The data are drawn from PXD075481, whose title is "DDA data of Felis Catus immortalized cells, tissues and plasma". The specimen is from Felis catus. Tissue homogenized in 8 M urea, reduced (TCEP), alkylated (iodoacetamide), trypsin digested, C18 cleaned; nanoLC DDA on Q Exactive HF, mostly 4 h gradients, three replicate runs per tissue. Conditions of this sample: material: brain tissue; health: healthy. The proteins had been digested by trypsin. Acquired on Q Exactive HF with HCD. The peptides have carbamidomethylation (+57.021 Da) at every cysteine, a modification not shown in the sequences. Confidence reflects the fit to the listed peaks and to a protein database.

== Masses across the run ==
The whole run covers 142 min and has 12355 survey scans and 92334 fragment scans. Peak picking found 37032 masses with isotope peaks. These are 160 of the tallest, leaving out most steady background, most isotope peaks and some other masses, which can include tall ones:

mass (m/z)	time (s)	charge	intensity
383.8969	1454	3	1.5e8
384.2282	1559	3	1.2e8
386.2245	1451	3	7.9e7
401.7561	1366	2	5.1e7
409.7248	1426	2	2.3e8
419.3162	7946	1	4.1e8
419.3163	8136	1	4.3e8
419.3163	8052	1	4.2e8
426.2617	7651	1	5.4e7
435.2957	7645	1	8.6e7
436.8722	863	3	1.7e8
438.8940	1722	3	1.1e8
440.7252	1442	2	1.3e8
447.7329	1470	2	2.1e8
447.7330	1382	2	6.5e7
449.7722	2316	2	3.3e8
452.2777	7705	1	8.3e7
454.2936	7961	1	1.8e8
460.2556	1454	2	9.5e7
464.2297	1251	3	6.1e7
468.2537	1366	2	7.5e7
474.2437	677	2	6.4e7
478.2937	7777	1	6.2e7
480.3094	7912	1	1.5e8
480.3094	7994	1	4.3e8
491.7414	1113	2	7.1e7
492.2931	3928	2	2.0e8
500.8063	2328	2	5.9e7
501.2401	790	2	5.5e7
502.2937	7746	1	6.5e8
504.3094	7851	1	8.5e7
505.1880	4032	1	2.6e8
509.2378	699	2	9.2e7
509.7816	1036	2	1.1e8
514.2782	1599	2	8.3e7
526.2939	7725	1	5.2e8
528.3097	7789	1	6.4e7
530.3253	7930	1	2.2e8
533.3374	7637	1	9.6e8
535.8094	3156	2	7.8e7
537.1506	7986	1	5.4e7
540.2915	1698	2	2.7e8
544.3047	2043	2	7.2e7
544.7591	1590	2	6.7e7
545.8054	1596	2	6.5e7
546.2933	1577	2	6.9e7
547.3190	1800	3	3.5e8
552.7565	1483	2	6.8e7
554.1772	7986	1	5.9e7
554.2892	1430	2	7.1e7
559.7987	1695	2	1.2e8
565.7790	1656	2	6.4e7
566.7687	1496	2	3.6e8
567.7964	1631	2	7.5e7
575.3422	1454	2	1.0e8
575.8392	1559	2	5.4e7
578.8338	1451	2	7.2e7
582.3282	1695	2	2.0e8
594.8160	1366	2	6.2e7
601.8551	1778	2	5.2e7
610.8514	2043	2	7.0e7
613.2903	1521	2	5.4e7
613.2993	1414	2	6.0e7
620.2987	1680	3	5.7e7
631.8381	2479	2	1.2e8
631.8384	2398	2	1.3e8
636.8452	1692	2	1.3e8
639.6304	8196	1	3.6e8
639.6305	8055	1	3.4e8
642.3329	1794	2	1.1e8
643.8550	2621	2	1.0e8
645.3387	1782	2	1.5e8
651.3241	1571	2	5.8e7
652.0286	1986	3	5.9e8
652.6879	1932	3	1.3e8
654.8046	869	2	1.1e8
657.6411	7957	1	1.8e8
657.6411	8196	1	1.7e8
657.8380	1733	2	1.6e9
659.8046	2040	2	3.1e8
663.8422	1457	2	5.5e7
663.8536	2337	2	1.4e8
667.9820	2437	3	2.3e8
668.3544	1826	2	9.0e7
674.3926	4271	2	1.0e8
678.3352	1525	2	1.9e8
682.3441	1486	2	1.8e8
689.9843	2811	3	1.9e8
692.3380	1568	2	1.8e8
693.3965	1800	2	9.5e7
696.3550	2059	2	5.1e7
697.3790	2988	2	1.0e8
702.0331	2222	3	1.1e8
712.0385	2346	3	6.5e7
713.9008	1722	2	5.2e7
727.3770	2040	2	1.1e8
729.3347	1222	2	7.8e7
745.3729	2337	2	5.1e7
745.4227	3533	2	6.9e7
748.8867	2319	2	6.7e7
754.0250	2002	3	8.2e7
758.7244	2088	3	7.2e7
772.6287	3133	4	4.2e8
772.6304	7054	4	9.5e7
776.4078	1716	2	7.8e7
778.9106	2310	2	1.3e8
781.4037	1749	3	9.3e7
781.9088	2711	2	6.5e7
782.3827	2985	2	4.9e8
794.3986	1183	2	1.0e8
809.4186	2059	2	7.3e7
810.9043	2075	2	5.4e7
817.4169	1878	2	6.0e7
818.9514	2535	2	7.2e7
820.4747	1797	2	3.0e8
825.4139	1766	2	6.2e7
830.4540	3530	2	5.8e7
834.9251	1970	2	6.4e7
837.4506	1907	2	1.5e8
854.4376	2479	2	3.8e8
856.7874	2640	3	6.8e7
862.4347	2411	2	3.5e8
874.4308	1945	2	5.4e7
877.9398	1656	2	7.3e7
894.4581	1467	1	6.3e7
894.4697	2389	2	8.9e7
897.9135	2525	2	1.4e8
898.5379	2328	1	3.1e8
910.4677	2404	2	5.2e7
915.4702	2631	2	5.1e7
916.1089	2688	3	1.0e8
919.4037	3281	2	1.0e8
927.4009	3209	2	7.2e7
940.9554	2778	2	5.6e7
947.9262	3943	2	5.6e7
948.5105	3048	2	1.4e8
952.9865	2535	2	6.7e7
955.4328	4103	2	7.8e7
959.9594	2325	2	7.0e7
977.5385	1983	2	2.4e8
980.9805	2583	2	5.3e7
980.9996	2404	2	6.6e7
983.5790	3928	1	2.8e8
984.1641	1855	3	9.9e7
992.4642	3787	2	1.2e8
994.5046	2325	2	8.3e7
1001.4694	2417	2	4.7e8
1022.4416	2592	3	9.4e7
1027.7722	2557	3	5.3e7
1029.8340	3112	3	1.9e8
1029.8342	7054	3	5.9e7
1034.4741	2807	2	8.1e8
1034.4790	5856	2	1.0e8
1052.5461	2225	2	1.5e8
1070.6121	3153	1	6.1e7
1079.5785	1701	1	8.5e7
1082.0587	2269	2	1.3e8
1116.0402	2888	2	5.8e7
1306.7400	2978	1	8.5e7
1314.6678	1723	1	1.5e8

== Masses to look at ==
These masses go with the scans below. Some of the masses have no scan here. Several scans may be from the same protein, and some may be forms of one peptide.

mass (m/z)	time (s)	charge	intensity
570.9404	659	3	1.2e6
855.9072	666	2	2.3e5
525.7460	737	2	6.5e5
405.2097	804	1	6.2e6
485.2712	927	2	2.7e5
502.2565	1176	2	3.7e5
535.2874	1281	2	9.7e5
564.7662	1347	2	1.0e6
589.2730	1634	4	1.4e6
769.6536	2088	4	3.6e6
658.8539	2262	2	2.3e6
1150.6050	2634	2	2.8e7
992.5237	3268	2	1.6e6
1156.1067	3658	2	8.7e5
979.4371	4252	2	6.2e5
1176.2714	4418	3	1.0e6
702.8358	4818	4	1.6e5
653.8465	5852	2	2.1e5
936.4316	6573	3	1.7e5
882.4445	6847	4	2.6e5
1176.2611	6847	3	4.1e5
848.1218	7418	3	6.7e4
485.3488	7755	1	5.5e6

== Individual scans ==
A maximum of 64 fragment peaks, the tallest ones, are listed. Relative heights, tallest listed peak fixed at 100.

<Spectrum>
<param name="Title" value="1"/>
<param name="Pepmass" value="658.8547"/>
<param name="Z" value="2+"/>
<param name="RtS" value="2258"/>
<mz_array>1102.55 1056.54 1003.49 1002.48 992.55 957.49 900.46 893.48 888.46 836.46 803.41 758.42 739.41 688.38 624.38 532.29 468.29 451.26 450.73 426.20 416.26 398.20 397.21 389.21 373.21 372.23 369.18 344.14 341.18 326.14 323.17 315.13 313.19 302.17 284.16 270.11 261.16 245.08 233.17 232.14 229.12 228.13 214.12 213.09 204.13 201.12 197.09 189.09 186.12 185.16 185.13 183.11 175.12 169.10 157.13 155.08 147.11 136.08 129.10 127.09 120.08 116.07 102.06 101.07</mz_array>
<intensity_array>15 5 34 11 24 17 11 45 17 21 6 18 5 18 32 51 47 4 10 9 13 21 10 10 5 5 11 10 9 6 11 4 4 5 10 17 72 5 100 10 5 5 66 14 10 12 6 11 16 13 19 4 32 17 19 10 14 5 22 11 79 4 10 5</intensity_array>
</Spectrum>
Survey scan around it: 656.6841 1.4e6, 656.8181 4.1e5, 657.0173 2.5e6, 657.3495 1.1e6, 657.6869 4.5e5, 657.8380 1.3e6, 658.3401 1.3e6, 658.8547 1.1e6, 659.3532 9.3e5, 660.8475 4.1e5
Likeliest peptide: FLVGPDGVPLM(ox)R
Confidence: 0.99
Source protein: Glutathione peroxidase (GPX3, A0ABI7YD07)
Peak identities:
233.17	a(2)
120.08	imm F
261.16	b(2)
532.29	y(4)
468.29	y(4)-CH4SO
893.48	y(9)-CH4SO
624.38	y(6)-CH4SO
175.12	y(1)
992.55	y(10)-CH4SO
836.46	y(8)-CH4SO
688.38	y(6)
270.11	int(GPD)
957.49	y(9)
900.46	y(8)
369.18	int(VGPD)
450.73	y(8)(2+)
803.41	y(7)
739.41	y(7)-CH4SO
1056.54	y(10)
Apparently also in the isolation window: VNVDEVGGEALGR/2 at m/z 657.84, with b(2) 214.12, y(2) 232.14, b(3) 313.19, y(4) 416.26, y(8) 758.42, y(10) 1002.48

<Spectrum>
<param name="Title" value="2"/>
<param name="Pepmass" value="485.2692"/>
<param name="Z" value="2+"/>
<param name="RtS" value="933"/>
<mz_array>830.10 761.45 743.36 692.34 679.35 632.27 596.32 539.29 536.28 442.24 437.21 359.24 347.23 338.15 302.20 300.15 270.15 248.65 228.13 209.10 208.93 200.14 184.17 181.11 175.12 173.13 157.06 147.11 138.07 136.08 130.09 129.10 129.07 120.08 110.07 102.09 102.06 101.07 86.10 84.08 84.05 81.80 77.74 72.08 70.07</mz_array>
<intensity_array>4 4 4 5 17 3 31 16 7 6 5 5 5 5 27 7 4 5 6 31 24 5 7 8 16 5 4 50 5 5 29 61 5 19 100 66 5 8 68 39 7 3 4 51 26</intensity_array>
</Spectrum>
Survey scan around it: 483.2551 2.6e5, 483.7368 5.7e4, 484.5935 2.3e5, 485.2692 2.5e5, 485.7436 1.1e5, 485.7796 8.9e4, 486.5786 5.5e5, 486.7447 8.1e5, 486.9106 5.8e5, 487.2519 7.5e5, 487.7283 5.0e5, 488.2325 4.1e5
Likeliest peptide: HAEVVSSIK
Confidence: 0.99
Source protein: NHERF family PDZ scaffold protein 2 (NHERF2, A0ABI7W9G7)
Peak identities:
110.07	imm H
86.10	imm L/I
129.10	y(1)-H2O
72.08	imm V
147.11	y(1)
84.08	imm K-NH3
209.10	b(2)
130.09	y(1)-NH3
181.11	a(2)
84.05	imm E-H2O
536.28	b(5)
300.15	int(AEV)
102.06	imm E
347.23	y(3)
338.15	b(3)
437.21	b(4)
692.34	b(7)-H2O
761.45	y(7)

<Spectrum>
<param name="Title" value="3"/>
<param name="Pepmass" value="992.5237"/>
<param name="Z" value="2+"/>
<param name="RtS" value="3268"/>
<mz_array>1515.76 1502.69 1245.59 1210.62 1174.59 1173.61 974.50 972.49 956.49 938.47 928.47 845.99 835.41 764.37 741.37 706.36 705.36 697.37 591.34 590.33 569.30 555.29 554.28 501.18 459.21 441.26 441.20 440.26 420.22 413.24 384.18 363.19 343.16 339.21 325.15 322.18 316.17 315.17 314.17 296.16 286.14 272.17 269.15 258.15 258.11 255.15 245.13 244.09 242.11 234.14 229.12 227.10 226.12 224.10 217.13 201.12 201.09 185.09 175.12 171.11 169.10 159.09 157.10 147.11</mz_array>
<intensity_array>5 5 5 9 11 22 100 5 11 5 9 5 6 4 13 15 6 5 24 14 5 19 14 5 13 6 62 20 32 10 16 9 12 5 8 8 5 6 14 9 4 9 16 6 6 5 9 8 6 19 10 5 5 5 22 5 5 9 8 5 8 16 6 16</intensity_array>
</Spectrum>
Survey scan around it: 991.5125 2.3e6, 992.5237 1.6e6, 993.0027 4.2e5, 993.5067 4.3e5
Likeliest peptide: (pyro)-QIPFPSGTPLQANSTVSEK
Confidence: 0.90
Source protein: tRNA-binding domain-containing protein (AIMP1, A0ABI7ZJ97)
Peak identities:
1173.61	y(11)
147.11	y(1)
363.19	y(3)
928.47	y(18)-NH3(2+)
322.18	b(3)
835.41	y(8)
258.15	y(2)-H2O
1515.76	y(15)
764.37	y(7)

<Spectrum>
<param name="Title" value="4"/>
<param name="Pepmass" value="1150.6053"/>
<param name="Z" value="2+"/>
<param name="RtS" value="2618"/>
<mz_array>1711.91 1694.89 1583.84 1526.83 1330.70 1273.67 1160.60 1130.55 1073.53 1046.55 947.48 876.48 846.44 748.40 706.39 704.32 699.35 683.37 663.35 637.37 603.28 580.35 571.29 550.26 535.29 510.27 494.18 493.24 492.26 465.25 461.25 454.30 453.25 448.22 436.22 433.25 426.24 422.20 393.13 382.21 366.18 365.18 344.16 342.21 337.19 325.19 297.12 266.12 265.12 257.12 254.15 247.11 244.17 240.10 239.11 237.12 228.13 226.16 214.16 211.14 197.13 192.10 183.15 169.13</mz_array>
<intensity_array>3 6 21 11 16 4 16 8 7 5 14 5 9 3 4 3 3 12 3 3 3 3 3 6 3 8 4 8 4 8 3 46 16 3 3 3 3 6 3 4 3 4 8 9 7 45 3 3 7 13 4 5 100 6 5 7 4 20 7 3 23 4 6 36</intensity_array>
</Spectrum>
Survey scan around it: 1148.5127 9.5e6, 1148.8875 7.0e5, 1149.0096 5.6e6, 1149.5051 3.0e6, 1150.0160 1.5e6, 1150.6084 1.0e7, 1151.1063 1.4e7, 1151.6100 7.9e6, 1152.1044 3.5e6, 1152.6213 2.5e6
Likeliest peptide: YTPVQQGPVGINVTYGGDPIPK
Confidence: 0.99
Source protein: Calponin-homology (CH) domain-containing protein (FLNA, A0ABI7VSR4)
Peak identities:
244.17	y(2)
454.30	y(4)
325.19	int(PVQ)
169.13	int(PV-CO)
197.13	int(PV)
1583.84	y(16)
226.16	y(2)-H2O
1330.70	y(13)
453.25	int(PVQQ)
1160.60	y(11)
947.48	y(9)
257.12	int(QQ)
683.37	y(7)
1526.83	y(15)
846.44	y(8)
344.16	b(3)-H2O
510.27	int(PVQQG)
237.12	a(2)
265.12	b(2)
183.15	int(PI-CO)
1694.89	y(17)-NH3
247.11	b(2)-H2O
1046.55	y(10)
228.13	int(VQ)
382.21	int(QGPV)
1273.67	y(12)
254.15	int(GPV)
699.35	b(6)-H2O
1711.91	y(17)
580.35	int(PVGINV)
571.29	b(5)-H2O
426.24	int(TPVQ)
211.14	int(PI)

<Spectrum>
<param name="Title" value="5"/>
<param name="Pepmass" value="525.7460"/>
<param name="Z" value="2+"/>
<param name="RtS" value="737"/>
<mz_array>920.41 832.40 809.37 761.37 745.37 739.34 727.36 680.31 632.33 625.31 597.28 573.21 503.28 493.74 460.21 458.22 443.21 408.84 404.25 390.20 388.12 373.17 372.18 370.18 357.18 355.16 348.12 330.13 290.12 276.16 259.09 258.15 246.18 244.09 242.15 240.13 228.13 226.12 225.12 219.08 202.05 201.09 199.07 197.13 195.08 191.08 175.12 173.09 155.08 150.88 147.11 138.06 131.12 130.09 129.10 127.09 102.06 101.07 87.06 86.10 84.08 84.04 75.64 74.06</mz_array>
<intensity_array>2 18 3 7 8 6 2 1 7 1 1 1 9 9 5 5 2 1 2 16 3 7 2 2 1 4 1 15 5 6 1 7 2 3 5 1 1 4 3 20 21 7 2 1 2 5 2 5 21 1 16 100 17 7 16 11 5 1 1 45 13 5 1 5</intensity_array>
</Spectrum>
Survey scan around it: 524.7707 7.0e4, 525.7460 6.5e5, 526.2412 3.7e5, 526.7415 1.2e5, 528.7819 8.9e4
Likeliest peptide: AM(ox)AEEINEK
Confidence: 0.99
Source protein: Caveolin-1 (CAV1, A0M8S7)
Peak identities:
86.10	imm L/I
155.08	b(2)-CH4SO
219.08	b(2)
832.40	y(7)
147.11	y(1)
129.10	y(1)-H2O
390.20	y(3)
330.13	int(AEE)
84.08	imm K-NH3
493.74	p-CH4SO(2+)
503.28	y(4)
761.37	y(6)
632.33	y(5)
373.17	y(3)-NH3
130.09	y(1)-NH3
258.15	y(2)-H2O
276.16	y(2)
191.08	a(2)
102.06	imm E
84.04	imm E-H2O
290.12	b(3)
355.16	b(4)-CH4SO
226.12	b(3)-CH4SO
443.21	int(AEEI)
348.12	int(M(ox)AE)
87.06	imm N
357.18	int(EIN)

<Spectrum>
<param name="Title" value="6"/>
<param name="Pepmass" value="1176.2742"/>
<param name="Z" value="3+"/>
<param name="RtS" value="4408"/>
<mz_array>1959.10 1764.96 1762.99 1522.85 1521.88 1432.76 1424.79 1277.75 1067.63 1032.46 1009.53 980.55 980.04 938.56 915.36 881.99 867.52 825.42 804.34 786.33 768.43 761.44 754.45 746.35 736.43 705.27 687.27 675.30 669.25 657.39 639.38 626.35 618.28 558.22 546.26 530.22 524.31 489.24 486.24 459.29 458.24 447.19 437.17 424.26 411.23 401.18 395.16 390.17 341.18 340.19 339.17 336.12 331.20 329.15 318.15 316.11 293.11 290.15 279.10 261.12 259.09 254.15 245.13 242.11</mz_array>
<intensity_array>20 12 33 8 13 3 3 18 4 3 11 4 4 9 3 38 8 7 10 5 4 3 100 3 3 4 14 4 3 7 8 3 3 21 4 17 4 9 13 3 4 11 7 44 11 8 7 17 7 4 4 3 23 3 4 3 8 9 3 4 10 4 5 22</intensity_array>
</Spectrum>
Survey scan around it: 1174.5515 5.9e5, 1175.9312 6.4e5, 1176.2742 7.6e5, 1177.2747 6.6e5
Likeliest peptide: EEGPYEVEVTYDGVPVPGSPFPLEALPPTKPSK picked at isotope +1
Confidence: 0.99
Source protein: Calponin-homology (CH) domain-containing protein (FLNA, A0ABI7VSR4)
Peak identities:
754.45	y(7)
424.26	int(PPTK)
881.99	y(17)(2+)
1762.99	y(17)
331.20	y(3)
242.11	int(PGS)
558.22	b(5)-H2O
1959.10	y(19)
1277.75	y(12)
390.17	int(PYE)
687.27	b(6)-H2O
1521.88	y(14)
486.24	int(PGSPF)
411.23	int(PLEA)
447.19	int(EGPY)
804.34	b(7)
259.09	b(2)
938.56	y(9)
489.24	int(PYEV)
867.52	y(8)
639.38	y(12)(2+)
293.11	int(YE)
657.39	y(6)
395.16	b(4)-H2O
437.17	int(TYDG)
341.18	int(VPGS)
245.13	int(PF)
786.33	b(7)-H2O
340.19	int(PLE)
261.12	int(PY)
524.31	int(PLEAL)
318.15	int(GPY)
980.04	y(19)(2+)
1067.63	y(10)
705.27	b(6)
254.15	int(GVP)
339.17	int(PGSP)
1032.46	b(9)
1424.79	y(13)
279.10	int(YD)
618.28	int(PYEVE)
459.29	y(4)
761.44	y(14)(2+)
316.11	b(3)
336.12	int(YDG)
915.36	b(8)-H2O
736.43	y(7)-H2O

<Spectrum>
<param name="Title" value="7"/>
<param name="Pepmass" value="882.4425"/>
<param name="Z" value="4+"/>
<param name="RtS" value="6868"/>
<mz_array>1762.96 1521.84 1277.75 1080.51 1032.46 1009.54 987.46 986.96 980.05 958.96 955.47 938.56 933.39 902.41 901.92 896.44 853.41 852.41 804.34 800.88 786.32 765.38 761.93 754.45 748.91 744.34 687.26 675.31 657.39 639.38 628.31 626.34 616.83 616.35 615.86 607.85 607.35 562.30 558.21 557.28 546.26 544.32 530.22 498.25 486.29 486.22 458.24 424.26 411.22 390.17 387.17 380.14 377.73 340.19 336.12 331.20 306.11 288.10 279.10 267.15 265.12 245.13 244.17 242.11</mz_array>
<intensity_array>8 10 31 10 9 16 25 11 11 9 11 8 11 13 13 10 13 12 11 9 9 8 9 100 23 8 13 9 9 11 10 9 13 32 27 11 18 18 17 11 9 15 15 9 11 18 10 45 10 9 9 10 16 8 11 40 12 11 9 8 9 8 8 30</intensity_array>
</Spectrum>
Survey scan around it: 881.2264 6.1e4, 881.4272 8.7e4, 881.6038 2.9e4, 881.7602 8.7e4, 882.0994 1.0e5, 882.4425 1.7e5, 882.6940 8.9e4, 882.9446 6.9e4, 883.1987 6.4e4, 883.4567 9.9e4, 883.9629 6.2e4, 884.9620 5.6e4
Likeliest peptide: EEGPYEVEVTYDGVPVPGSPFPLEALPPTKPSK picked at isotope +1
Confidence: 0.90
Source protein: Calponin-homology (CH) domain-containing protein (FLNA, A0ABI7VSR4)
Peak identities:
754.45	y(7)
424.26	int(PPTK)
331.20	y(3)
1277.75	y(12)
242.11	int(PGS)
377.73	y(7)(2+)
687.26	b(6)-H2O
980.05	y(19)(2+)
336.12	int(YDG)
804.34	b(7)
639.38	y(12)(2+)
933.39	b(8)
380.14	int(TYD)
411.22	int(PLEA)
390.17	int(PYE)
657.39	y(6)
1032.46	b(9)
340.19	int(PLE)

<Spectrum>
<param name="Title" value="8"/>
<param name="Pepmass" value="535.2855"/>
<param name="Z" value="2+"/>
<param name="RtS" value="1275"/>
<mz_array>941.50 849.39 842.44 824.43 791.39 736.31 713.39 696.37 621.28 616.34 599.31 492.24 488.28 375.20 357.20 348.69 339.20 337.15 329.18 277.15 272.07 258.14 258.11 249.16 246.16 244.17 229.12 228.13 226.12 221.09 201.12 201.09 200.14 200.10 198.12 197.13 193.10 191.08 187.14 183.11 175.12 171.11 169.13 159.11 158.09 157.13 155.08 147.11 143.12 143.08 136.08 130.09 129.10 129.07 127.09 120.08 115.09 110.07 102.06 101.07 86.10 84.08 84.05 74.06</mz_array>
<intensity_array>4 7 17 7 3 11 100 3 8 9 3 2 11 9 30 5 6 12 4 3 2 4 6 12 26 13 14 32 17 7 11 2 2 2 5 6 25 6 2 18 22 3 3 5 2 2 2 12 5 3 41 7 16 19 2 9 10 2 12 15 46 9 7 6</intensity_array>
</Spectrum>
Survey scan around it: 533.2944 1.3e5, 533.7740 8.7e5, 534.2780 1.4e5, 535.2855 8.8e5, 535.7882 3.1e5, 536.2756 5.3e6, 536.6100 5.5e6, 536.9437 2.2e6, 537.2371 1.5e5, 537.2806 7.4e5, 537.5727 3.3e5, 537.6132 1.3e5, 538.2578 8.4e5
Likeliest peptide: GAVEPQLEAR
Confidence: 0.99
Source protein: Calponin-homology (CH) domain-containing protein (FLNA, A0ABI7VSR4)
Peak identities:
713.39	y(6)
86.10	imm L/I
228.13	b(3)
357.20	y(6)(2+)
246.16	y(2)
175.12	y(1)
129.07	b(2)
226.12	int(PQ)
842.44	y(7)
101.07	a(2)
229.12	int(VE)
102.06	imm E
488.28	y(4)
201.12	int(VE-CO)
616.34	y(5)
375.20	y(3)
84.05	imm E-H2O
339.20	int(PQL)
348.69	y(6)-NH3(2+)
198.12	int(PQ-CO)
143.12	int(AV-CO)
941.50	y(8)
171.11	int(AV)
599.31	y(5)-NH3
696.37	y(6)-NH3
200.14	a(3)
158.09	y(1)-NH3
201.09	int(EA)

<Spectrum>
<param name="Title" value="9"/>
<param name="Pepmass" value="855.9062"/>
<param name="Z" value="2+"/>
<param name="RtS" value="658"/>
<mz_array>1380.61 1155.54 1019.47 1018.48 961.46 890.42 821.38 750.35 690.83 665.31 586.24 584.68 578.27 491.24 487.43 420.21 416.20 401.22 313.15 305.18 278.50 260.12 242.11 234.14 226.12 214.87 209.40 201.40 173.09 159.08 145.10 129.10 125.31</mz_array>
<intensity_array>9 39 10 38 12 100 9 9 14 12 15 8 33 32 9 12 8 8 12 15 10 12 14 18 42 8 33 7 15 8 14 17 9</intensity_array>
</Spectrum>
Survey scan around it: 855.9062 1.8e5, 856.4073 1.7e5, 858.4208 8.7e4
Likeliest peptide: TASAPQHGAPGAGSTDASK
Confidence: 0.99
Source protein: Calponin-homology (CH) domain-containing protein (FLNA, A0ABI7VSR4)
Peak identities:
890.42	y(10)
226.12	int(PQ)
1155.54	y(13)
1018.48	y(12)
578.27	y(13)(2+)
491.24	int(PQHGA)
234.14	y(2)
129.10	y(1)-H2O
305.18	y(3)
173.09	b(2)
145.10	a(2)
242.11	b(3)-H2O
690.83	y(15)(2+)
260.12	b(3)
665.31	y(7)
420.21	y(4)
313.15	b(4)-H2O
961.46	y(11)
821.38	b(9)
750.35	b(8)
159.08	int(AS)

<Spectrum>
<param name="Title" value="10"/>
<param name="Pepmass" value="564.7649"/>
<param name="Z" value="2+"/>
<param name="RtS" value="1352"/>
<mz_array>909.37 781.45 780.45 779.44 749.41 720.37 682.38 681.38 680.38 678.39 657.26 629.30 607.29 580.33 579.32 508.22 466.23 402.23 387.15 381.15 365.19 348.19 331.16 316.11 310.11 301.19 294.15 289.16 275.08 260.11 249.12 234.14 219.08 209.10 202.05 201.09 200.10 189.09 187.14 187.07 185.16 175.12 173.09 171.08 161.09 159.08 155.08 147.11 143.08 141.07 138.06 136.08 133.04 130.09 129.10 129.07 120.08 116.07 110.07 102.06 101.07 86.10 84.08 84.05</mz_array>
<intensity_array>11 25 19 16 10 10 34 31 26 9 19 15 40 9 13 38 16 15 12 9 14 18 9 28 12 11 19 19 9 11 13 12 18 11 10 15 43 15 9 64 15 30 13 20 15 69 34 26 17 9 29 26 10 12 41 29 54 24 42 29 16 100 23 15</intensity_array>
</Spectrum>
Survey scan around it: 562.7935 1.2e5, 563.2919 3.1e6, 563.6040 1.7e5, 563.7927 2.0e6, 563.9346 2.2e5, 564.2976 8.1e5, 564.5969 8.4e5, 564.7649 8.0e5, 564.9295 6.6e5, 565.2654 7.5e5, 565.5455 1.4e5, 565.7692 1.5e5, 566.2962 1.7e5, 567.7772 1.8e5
Likeliest peptide: DAEALYTAM(ox)K
Confidence: 0.99
Source protein: Annexin (ANXA6, A0ABI7Y7R8)
Peak identities:
86.10	imm L/I
159.08	a(2)
187.07	b(2)
129.10	y(1)-H2O
102.06	imm E
316.11	b(3)
147.11	y(1)
136.08	imm Y
84.08	imm K-NH3
294.15	y(2)
466.23	y(4)
84.05	imm E-H2O
629.30	y(5)
402.23	y(4)-CH4SO
365.19	y(3)
387.15	b(4)
130.09	y(1)-NH3
301.19	y(3)-CH4SO
678.39	y(6)-CH4SO
Apparently also in the isolation window: GAAM(ox)VTAVAYR/2 at m/z 563.29, with b(2) 129.07, y(1) 175.12, b(3) 200.10, y(5) 579.32, y(6) 680.38, y(7) 779.44

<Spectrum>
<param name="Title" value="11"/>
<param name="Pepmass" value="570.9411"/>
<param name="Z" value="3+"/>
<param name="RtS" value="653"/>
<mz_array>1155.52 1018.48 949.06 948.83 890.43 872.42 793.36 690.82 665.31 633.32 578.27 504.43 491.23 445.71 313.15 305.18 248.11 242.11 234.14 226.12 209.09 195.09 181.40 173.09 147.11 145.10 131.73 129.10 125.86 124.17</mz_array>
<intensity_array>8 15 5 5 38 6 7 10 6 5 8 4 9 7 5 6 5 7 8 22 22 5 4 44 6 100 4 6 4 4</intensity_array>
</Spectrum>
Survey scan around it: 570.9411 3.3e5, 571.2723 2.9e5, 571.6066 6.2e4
Same neutral mass as scan 9, in a different charge state and at about the same time. Recurring here: that scan's y(2), y(3), y(7), y(10), y(12), y(13), y(13)(2+) and y(15)(2+).
Likeliest peptide: TASAPQHGAPGAGSTDASK
Confidence: 0.99
Source protein: Calponin-homology (CH) domain-containing protein (FLNA, A0ABI7VSR4)
Peak identities:
145.10	a(2)
173.09	b(2)
890.43	y(10)
226.12	int(PQ)
1018.48	y(12)
690.82	y(15)(2+)
491.23	int(PQHGA)
1155.52	y(13)
578.27	y(13)(2+)
234.14	y(2)
242.11	b(3)-H2O
793.36	y(9)
445.71	y(10)(2+)
665.31	y(7)
305.18	y(3)
147.11	y(1)
129.10	y(1)-H2O
872.42	y(10)-H2O
195.09	int(HG)
313.15	b(4)-H2O

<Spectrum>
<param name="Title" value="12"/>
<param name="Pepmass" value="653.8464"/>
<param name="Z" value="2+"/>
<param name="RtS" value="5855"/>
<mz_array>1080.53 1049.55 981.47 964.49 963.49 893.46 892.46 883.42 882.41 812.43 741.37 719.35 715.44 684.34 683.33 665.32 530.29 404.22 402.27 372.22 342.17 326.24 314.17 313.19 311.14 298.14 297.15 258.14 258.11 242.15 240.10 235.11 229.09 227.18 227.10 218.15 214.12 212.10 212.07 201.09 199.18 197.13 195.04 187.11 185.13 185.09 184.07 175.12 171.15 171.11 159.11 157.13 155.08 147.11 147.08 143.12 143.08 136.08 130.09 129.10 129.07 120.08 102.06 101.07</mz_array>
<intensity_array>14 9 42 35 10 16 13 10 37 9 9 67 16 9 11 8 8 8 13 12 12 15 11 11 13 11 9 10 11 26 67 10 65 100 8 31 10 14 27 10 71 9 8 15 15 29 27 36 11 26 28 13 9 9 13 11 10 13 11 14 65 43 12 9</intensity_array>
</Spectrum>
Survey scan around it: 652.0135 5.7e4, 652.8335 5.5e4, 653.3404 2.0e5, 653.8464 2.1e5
Likeliest peptide: not identified

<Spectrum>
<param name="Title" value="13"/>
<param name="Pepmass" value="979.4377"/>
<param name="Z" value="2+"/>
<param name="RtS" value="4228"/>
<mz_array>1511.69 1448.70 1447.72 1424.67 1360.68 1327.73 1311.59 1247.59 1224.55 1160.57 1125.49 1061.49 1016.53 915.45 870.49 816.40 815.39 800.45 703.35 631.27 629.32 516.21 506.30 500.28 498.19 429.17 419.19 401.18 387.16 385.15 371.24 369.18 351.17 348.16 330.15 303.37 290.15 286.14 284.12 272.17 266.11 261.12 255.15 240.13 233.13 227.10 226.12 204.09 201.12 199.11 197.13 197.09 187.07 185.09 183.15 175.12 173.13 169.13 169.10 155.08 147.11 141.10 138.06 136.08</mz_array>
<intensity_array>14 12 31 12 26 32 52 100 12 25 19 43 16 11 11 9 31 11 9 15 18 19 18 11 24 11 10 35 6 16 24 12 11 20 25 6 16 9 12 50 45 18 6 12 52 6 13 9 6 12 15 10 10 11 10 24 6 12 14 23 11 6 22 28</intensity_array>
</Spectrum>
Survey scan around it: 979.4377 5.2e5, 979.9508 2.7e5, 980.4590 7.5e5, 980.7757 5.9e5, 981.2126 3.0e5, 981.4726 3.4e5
Likeliest peptide: EGPYSISVM(ox)YGEEEVPR
Confidence: 0.99
Source protein: Calponin-homology (CH) domain-containing protein (FLNA, A0ABI7VSR4)
Peak identities:
1247.59	y(11)-CH4SO
1311.59	y(11)
272.17	y(2)
266.11	b(3)-H2O
1061.49	y(9)-CH4SO
815.39	y(7)
136.08	imm Y
1360.68	y(12)-CH4SO
175.12	y(1)
371.24	y(3)
1125.49	y(9)
516.21	b(5)-H2O
629.32	y(5)
1511.69	y(13)
1424.67	y(12)
1224.55	y(10)
284.12	b(3)
500.28	y(4)
429.17	b(4)-H2O
187.07	b(2)
255.15	y(2)-NH3

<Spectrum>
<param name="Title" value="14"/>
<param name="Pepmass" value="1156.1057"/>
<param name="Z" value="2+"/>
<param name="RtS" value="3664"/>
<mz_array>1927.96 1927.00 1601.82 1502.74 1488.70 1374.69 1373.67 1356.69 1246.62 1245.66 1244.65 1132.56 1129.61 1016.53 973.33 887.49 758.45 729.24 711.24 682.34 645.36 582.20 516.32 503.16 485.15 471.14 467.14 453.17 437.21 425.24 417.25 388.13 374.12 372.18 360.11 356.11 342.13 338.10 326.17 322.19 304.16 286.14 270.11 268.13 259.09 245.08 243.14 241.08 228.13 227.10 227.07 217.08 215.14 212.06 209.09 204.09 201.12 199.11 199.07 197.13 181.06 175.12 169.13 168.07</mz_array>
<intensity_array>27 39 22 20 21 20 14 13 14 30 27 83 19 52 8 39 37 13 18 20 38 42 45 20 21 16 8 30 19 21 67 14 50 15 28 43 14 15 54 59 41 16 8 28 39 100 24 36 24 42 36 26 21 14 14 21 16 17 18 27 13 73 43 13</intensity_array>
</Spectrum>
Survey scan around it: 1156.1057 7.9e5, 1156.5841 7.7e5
Likeliest peptide: STPVPEVVQELPVTSPVDDFR
Confidence: 0.99
Source protein: Occludin (OCLN, A0ABI7XYD5)
Peak identities:
1132.56	y(10)
175.12	y(1)
322.19	y(2)
326.17	int(VPE)
1927.00	y(17)
1245.66	y(11)
268.13	b(3)-H2O
1601.82	y(14)
425.24	int(VPEV)
1374.69	y(12)
1502.74	y(13)
682.34	int(PEVVQE)
437.21	y(3)
286.14	b(3)
1356.69	y(12)-H2O

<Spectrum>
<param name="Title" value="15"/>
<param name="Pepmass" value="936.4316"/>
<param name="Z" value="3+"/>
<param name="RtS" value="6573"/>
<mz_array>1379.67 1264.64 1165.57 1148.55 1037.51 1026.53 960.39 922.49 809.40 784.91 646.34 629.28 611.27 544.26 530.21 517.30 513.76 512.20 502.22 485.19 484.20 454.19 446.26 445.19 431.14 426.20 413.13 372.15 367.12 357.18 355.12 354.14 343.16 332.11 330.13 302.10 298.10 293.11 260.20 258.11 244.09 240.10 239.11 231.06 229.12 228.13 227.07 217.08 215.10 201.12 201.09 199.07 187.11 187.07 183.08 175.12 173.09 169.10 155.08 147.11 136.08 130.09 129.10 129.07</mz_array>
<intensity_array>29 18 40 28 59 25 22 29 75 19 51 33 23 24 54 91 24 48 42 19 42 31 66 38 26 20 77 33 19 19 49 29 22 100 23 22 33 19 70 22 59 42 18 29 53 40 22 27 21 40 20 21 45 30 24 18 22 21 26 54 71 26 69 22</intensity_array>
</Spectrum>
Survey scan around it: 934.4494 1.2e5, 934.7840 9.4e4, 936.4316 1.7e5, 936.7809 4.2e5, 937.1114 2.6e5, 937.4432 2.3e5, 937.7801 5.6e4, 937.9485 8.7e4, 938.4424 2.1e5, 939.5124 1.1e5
Likeliest peptide: EADDVVSEDLVQQDVQDLYEAGELK
Confidence: 0.99
Source protein: Annexin (ANXA6, A0ABI7Y7R8)
Peak identities:
332.11	int(SED)
517.30	y(5)
413.13	b(4)-H2O
809.40	y(7)
136.08	imm Y
260.20	y(2)
129.10	y(1)-H2O
446.26	y(4)
1037.51	y(9)
244.09	int(QD)
147.11	y(1)
530.21	b(5)
229.12	int(DL)
646.34	y(6)
512.20	b(5)-H2O
187.11	int(VS)
502.22	a(5)
240.10	int(EAG-H2O)
228.13	int(VQ)
1165.57	y(10)
201.12	int(DL-CO)
445.19	int(SEDL)
372.15	int(QQD)
629.28	b(6)
298.10	b(3)-H2O
187.07	int(AD)
231.06	int(DD)
1379.67	y(12)
922.49	y(8)
1148.55	y(10)-NH3
217.08	int(SE)
431.14	b(4)
130.09	y(1)-NH3
183.08	b(2)-H2O
330.13	int(DDV)
611.27	b(6)-H2O
302.10	int(ADD)
258.11	int(EAG)
960.39	b(9)
343.16	int(QDV)
129.07	int(AG)
173.09	a(2)
169.10	int(VS-H2O)
199.07	int(SE-H2O)
215.10	int(DV)
201.09	b(2)
293.11	int(YE)
357.18	int(QDL)
1264.64	y(11)

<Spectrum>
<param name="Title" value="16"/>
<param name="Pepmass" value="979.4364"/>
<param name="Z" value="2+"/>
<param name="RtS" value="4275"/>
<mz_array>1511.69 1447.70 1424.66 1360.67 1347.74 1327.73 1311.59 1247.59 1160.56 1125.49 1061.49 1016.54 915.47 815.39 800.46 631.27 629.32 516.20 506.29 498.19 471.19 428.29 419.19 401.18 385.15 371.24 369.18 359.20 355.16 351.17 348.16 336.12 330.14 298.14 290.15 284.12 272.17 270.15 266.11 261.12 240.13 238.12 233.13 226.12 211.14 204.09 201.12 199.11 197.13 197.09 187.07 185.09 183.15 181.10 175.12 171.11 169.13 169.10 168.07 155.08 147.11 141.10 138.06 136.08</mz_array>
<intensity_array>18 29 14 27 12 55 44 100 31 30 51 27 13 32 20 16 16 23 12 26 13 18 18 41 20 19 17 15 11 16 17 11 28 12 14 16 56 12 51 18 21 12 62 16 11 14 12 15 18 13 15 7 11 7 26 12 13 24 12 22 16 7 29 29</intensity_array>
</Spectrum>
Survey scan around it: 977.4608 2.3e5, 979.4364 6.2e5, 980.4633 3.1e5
Same precursor as scan 13. Shared peaks include that scan's y(2), y(3), y(5), y(7), y(9), y(11), y(12) and y(13).
Likeliest peptide: EGPYSISVM(ox)YGEEEVPR
Confidence: 0.99
Source protein: Calponin-homology (CH) domain-containing protein (FLNA, A0ABI7VSR4)
Peak identities:
1247.59	y(11)-CH4SO
272.17	y(2)
266.11	b(3)-H2O
1061.49	y(9)-CH4SO
1311.59	y(11)
815.39	y(7)
1160.56	y(10)-CH4SO
1125.49	y(9)
136.08	imm Y
1447.70	y(13)-CH4SO
330.14	int(PYS-H2O)
1360.67	y(12)-CH4SO
175.12	y(1)
516.20	b(5)-H2O
371.24	y(3)
1511.69	y(13)
348.16	int(PYS)
629.32	y(5)
284.12	b(3)
187.07	b(2)
1424.66	y(12)

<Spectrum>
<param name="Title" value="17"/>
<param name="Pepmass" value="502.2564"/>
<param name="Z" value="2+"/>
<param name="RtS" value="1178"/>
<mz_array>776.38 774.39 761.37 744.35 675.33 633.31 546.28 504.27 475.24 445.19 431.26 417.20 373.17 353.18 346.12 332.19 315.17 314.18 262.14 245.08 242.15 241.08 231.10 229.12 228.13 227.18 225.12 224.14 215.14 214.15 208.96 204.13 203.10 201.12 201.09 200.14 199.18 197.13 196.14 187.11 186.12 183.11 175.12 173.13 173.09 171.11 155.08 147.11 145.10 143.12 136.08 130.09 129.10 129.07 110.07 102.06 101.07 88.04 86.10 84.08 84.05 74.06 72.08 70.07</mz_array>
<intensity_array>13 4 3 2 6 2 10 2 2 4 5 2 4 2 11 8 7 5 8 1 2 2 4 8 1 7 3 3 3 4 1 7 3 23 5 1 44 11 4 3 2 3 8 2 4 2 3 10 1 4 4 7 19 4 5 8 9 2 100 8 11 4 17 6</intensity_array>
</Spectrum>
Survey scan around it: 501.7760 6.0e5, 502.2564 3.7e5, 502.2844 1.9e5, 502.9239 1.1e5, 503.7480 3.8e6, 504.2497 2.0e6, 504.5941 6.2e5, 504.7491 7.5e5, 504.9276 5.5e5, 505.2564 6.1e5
Likeliest peptide: QELSDGQVK
Confidence: 0.80
Other contenders: EIQEELDK - 0.05; QLESDGQVK - 0.05
Source protein: C2H2-type domain-containing protein (ZNF507, A0ABI7W7V7), if the peptide is right
Peak identities under the best match:
86.10	imm L/I
129.10	y(1)-H2O
72.08	imm V
84.05	imm E-H2O
147.11	y(1)
546.28	y(5)
101.07	a(1)
84.08	imm K-NH3
102.06	imm E
130.09	y(1)-NH3
431.26	y(4)
445.19	int(ELSD)
373.17	int(LSDG)
633.31	y(6)
88.04	imm D
353.18	b(3)-H2O
241.08	b(2)-NH3

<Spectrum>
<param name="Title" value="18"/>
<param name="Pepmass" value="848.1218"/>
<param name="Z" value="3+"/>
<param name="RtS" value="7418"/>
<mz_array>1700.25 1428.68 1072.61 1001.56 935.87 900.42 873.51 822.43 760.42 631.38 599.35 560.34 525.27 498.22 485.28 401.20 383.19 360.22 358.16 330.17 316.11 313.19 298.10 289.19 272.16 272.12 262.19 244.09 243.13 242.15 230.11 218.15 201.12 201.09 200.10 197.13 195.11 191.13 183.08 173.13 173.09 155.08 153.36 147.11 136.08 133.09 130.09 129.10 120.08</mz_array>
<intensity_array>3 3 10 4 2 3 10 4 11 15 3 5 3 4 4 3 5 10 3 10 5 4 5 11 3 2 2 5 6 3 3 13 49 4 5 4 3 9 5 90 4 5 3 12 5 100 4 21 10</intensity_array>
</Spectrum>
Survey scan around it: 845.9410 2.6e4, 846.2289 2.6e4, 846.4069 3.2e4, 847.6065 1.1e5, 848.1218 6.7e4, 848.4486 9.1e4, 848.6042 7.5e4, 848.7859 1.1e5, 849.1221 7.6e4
Likeliest peptide: SLEADLEDLKDQIAQLEASLAAAK
Confidence: 0.99
Source protein: Lamin B1 (LMNB1, A0ABI7YMP2)
Peak identities:
173.13	a(2)
201.12	b(2)
129.10	y(1)-H2O
631.38	y(7)
218.15	y(2)
147.11	y(1)
289.19	y(3)
760.42	y(8)
873.51	y(9)
1072.61	y(11)
330.17	b(3)
360.22	y(4)
243.13	int(LE)
183.08	int(EA-H2O)
316.11	int(EAD)
244.09	int(DQ)
298.10	int(EAD-H2O)
383.19	b(4)-H2O
560.34	y(6)
200.10	int(AQ)
201.09	int(EA)
1001.56	y(10)
173.09	int(EA-CO)
130.09	y(1)-NH3
498.22	b(5)-H2O
313.19	int(QIA)
242.15	int(QI)
401.20	b(4)
358.16	int(DLE)
272.16	y(3)-NH3

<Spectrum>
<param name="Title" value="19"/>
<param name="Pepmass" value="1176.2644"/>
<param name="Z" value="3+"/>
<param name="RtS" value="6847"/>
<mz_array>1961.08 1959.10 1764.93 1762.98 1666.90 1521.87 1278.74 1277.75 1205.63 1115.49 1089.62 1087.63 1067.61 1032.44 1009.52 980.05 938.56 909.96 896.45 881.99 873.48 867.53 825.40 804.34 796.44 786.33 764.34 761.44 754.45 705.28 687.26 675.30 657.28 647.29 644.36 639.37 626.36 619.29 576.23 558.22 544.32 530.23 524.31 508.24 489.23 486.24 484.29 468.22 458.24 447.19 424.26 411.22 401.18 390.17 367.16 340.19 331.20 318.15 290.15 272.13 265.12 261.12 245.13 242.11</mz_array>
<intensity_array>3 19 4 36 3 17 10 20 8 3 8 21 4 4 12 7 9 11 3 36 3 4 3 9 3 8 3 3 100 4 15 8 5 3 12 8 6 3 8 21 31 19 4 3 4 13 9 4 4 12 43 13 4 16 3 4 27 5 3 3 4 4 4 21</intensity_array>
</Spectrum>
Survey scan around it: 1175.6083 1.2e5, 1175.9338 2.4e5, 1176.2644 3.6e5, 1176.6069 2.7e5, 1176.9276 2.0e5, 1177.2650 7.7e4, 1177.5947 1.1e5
Likeliest peptide: EEGPYEVEVTYDGVPVPGSPFPLEALPPTKPSK picked at isotope +1
Confidence: 0.90
Source protein: Calponin-homology (CH) domain-containing protein (FLNA, A0ABI7VSR4)
Peak identities:
754.45	y(7)
424.26	int(PPTK)
881.99	y(17)(2+)
1762.98	y(17)
331.20	y(3)
242.11	int(PGS)
558.22	b(5)-H2O
1277.75	y(12)
1959.10	y(19)
1521.87	y(14)
390.17	int(PYE)
687.26	b(6)-H2O
486.24	int(PGSPF)
411.22	int(PLEA)
447.19	int(EGPY)
938.56	y(9)
804.34	b(7)
576.23	b(5)
639.37	y(12)(2+)
786.33	b(7)-H2O
980.05	y(19)(2+)
318.15	int(GPY)
340.19	int(PLE)
867.53	y(8)
1032.44	b(9)
245.13	int(PF)
524.31	int(PLEAL)
261.12	int(PY)
1067.61	y(10)
265.12	int(TY)
489.23	int(PYEV)
705.28	b(6)
761.44	y(14)(2+)
873.48	y(17)-NH3(2+)
1115.49	b(10)-H2O
272.13	int(DGV)
796.44	y(15)-NH3(2+)

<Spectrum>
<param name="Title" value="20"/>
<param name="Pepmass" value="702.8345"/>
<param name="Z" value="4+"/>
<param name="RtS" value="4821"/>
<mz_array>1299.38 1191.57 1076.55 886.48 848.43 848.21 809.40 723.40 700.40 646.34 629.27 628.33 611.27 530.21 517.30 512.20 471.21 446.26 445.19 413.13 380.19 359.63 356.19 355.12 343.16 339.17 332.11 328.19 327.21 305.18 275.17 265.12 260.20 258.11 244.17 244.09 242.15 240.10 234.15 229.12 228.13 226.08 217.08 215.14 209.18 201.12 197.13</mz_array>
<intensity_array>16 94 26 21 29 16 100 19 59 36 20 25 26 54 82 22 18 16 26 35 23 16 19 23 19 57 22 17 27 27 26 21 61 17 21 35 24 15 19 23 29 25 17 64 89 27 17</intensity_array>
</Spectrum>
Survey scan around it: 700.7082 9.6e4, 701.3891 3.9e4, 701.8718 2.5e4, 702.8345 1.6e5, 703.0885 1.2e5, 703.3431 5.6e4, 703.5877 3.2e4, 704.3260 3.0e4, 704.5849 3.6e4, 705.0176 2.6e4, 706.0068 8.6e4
Likeliest peptide: EADDVVSEDLVQQDVQDLYEAGELK picked at isotope +1
Confidence: 0.75
Other contenders: EADDVVSEDLVQQDVQ(deam)DLYEAGELK - 0.05
The 1 Da shift has two readings: isotope or deamidation.
Source protein: Annexin (ANXA6, A0ABI7Y7R8), if the peptide is right
Peak identities under the best match:
809.40	y(7)
517.30	y(5)
260.20	y(2)
530.21	b(5)
646.34	y(6)
413.13	b(4)-H2O
611.27	b(6)-H2O
445.19	int(SEDL)
628.33	y(6)-H2O
512.20	b(5)-H2O
629.27	b(6)
343.16	int(QDV)
356.19	int(VQQ)
258.11	int(EAG)
328.19	int(DLV)
446.26	y(4)
240.10	int(EAG-H2O)

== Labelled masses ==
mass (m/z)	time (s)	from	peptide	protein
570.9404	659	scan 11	TASAPQHGAPGAGSTDASK	FLNA
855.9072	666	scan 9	TASAPQHGAPGAGSTDASK	FLNA
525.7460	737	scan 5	AM(ox)AEEINEK	CAV1
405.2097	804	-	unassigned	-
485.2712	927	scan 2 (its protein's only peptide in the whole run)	HAEVVSSIK	NHERF2 (rests on one peptide)
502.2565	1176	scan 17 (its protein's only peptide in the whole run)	QELSDGQVK (uncertain)	ZNF507, if the peptide is right (rests on one peptide)
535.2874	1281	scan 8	GAVEPQLEAR	FLNA
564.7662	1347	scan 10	DAEALYTAM(ox)K	ANXA6
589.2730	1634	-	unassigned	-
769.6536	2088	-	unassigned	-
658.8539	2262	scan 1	FLVGPDGVPLM(ox)R	GPX3
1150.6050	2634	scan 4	YTPVQQGPVGINVTYGGDPIPK	FLNA
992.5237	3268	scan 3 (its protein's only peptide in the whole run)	(pyro)-QIPFPSGTPLQANSTVSEK	AIMP1 (rests on one peptide)
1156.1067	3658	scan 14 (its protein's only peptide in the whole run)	STPVPEVVQELPVTSPVDDFR	OCLN (rests on one peptide)
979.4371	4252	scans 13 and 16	EGPYSISVM(ox)YGEEEVPR	FLNA
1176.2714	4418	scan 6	EEGPYEVEVTYDGVPVPGSPFPLEALPPTKPSK picked at isotope +1	FLNA
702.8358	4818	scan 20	EADDVVSEDLVQQDVQDLYEAGELK picked at isotope +1 (uncertain)	ANXA6, if the peptide is right
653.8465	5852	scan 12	unassigned	-
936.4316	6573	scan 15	EADDVVSEDLVQQDVQDLYEAGELK	ANXA6
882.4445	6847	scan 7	EEGPYEVEVTYDGVPVPGSPFPLEALPPTKPSK picked at isotope +1	FLNA
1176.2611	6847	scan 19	EEGPYEVEVTYDGVPVPGSPFPLEALPPTKPSK picked at isotope +1	FLNA
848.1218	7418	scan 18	SLEADLEDLKDQIAQLEASLAAAK	LMNB1
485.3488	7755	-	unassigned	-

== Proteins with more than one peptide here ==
- Scans 4, 6, 7, 8, 9, 11, 13, 16 and 19: 5 peptides of Calponin-homology (CH) domain-containing protein (FLNA, A0ABI7VSR4). These scans cover residues 428-437, 937-958, 1037-1069, 1516-1532 and 2541-2559 of its 2647 residues.
- Scans 10 and 15: 2 peptides of Annexin (ANXA6, A0ABI7Y7R8). These scans cover residues 25-34 and 167-191 of its 667 residues. Scan 20 may belong here too.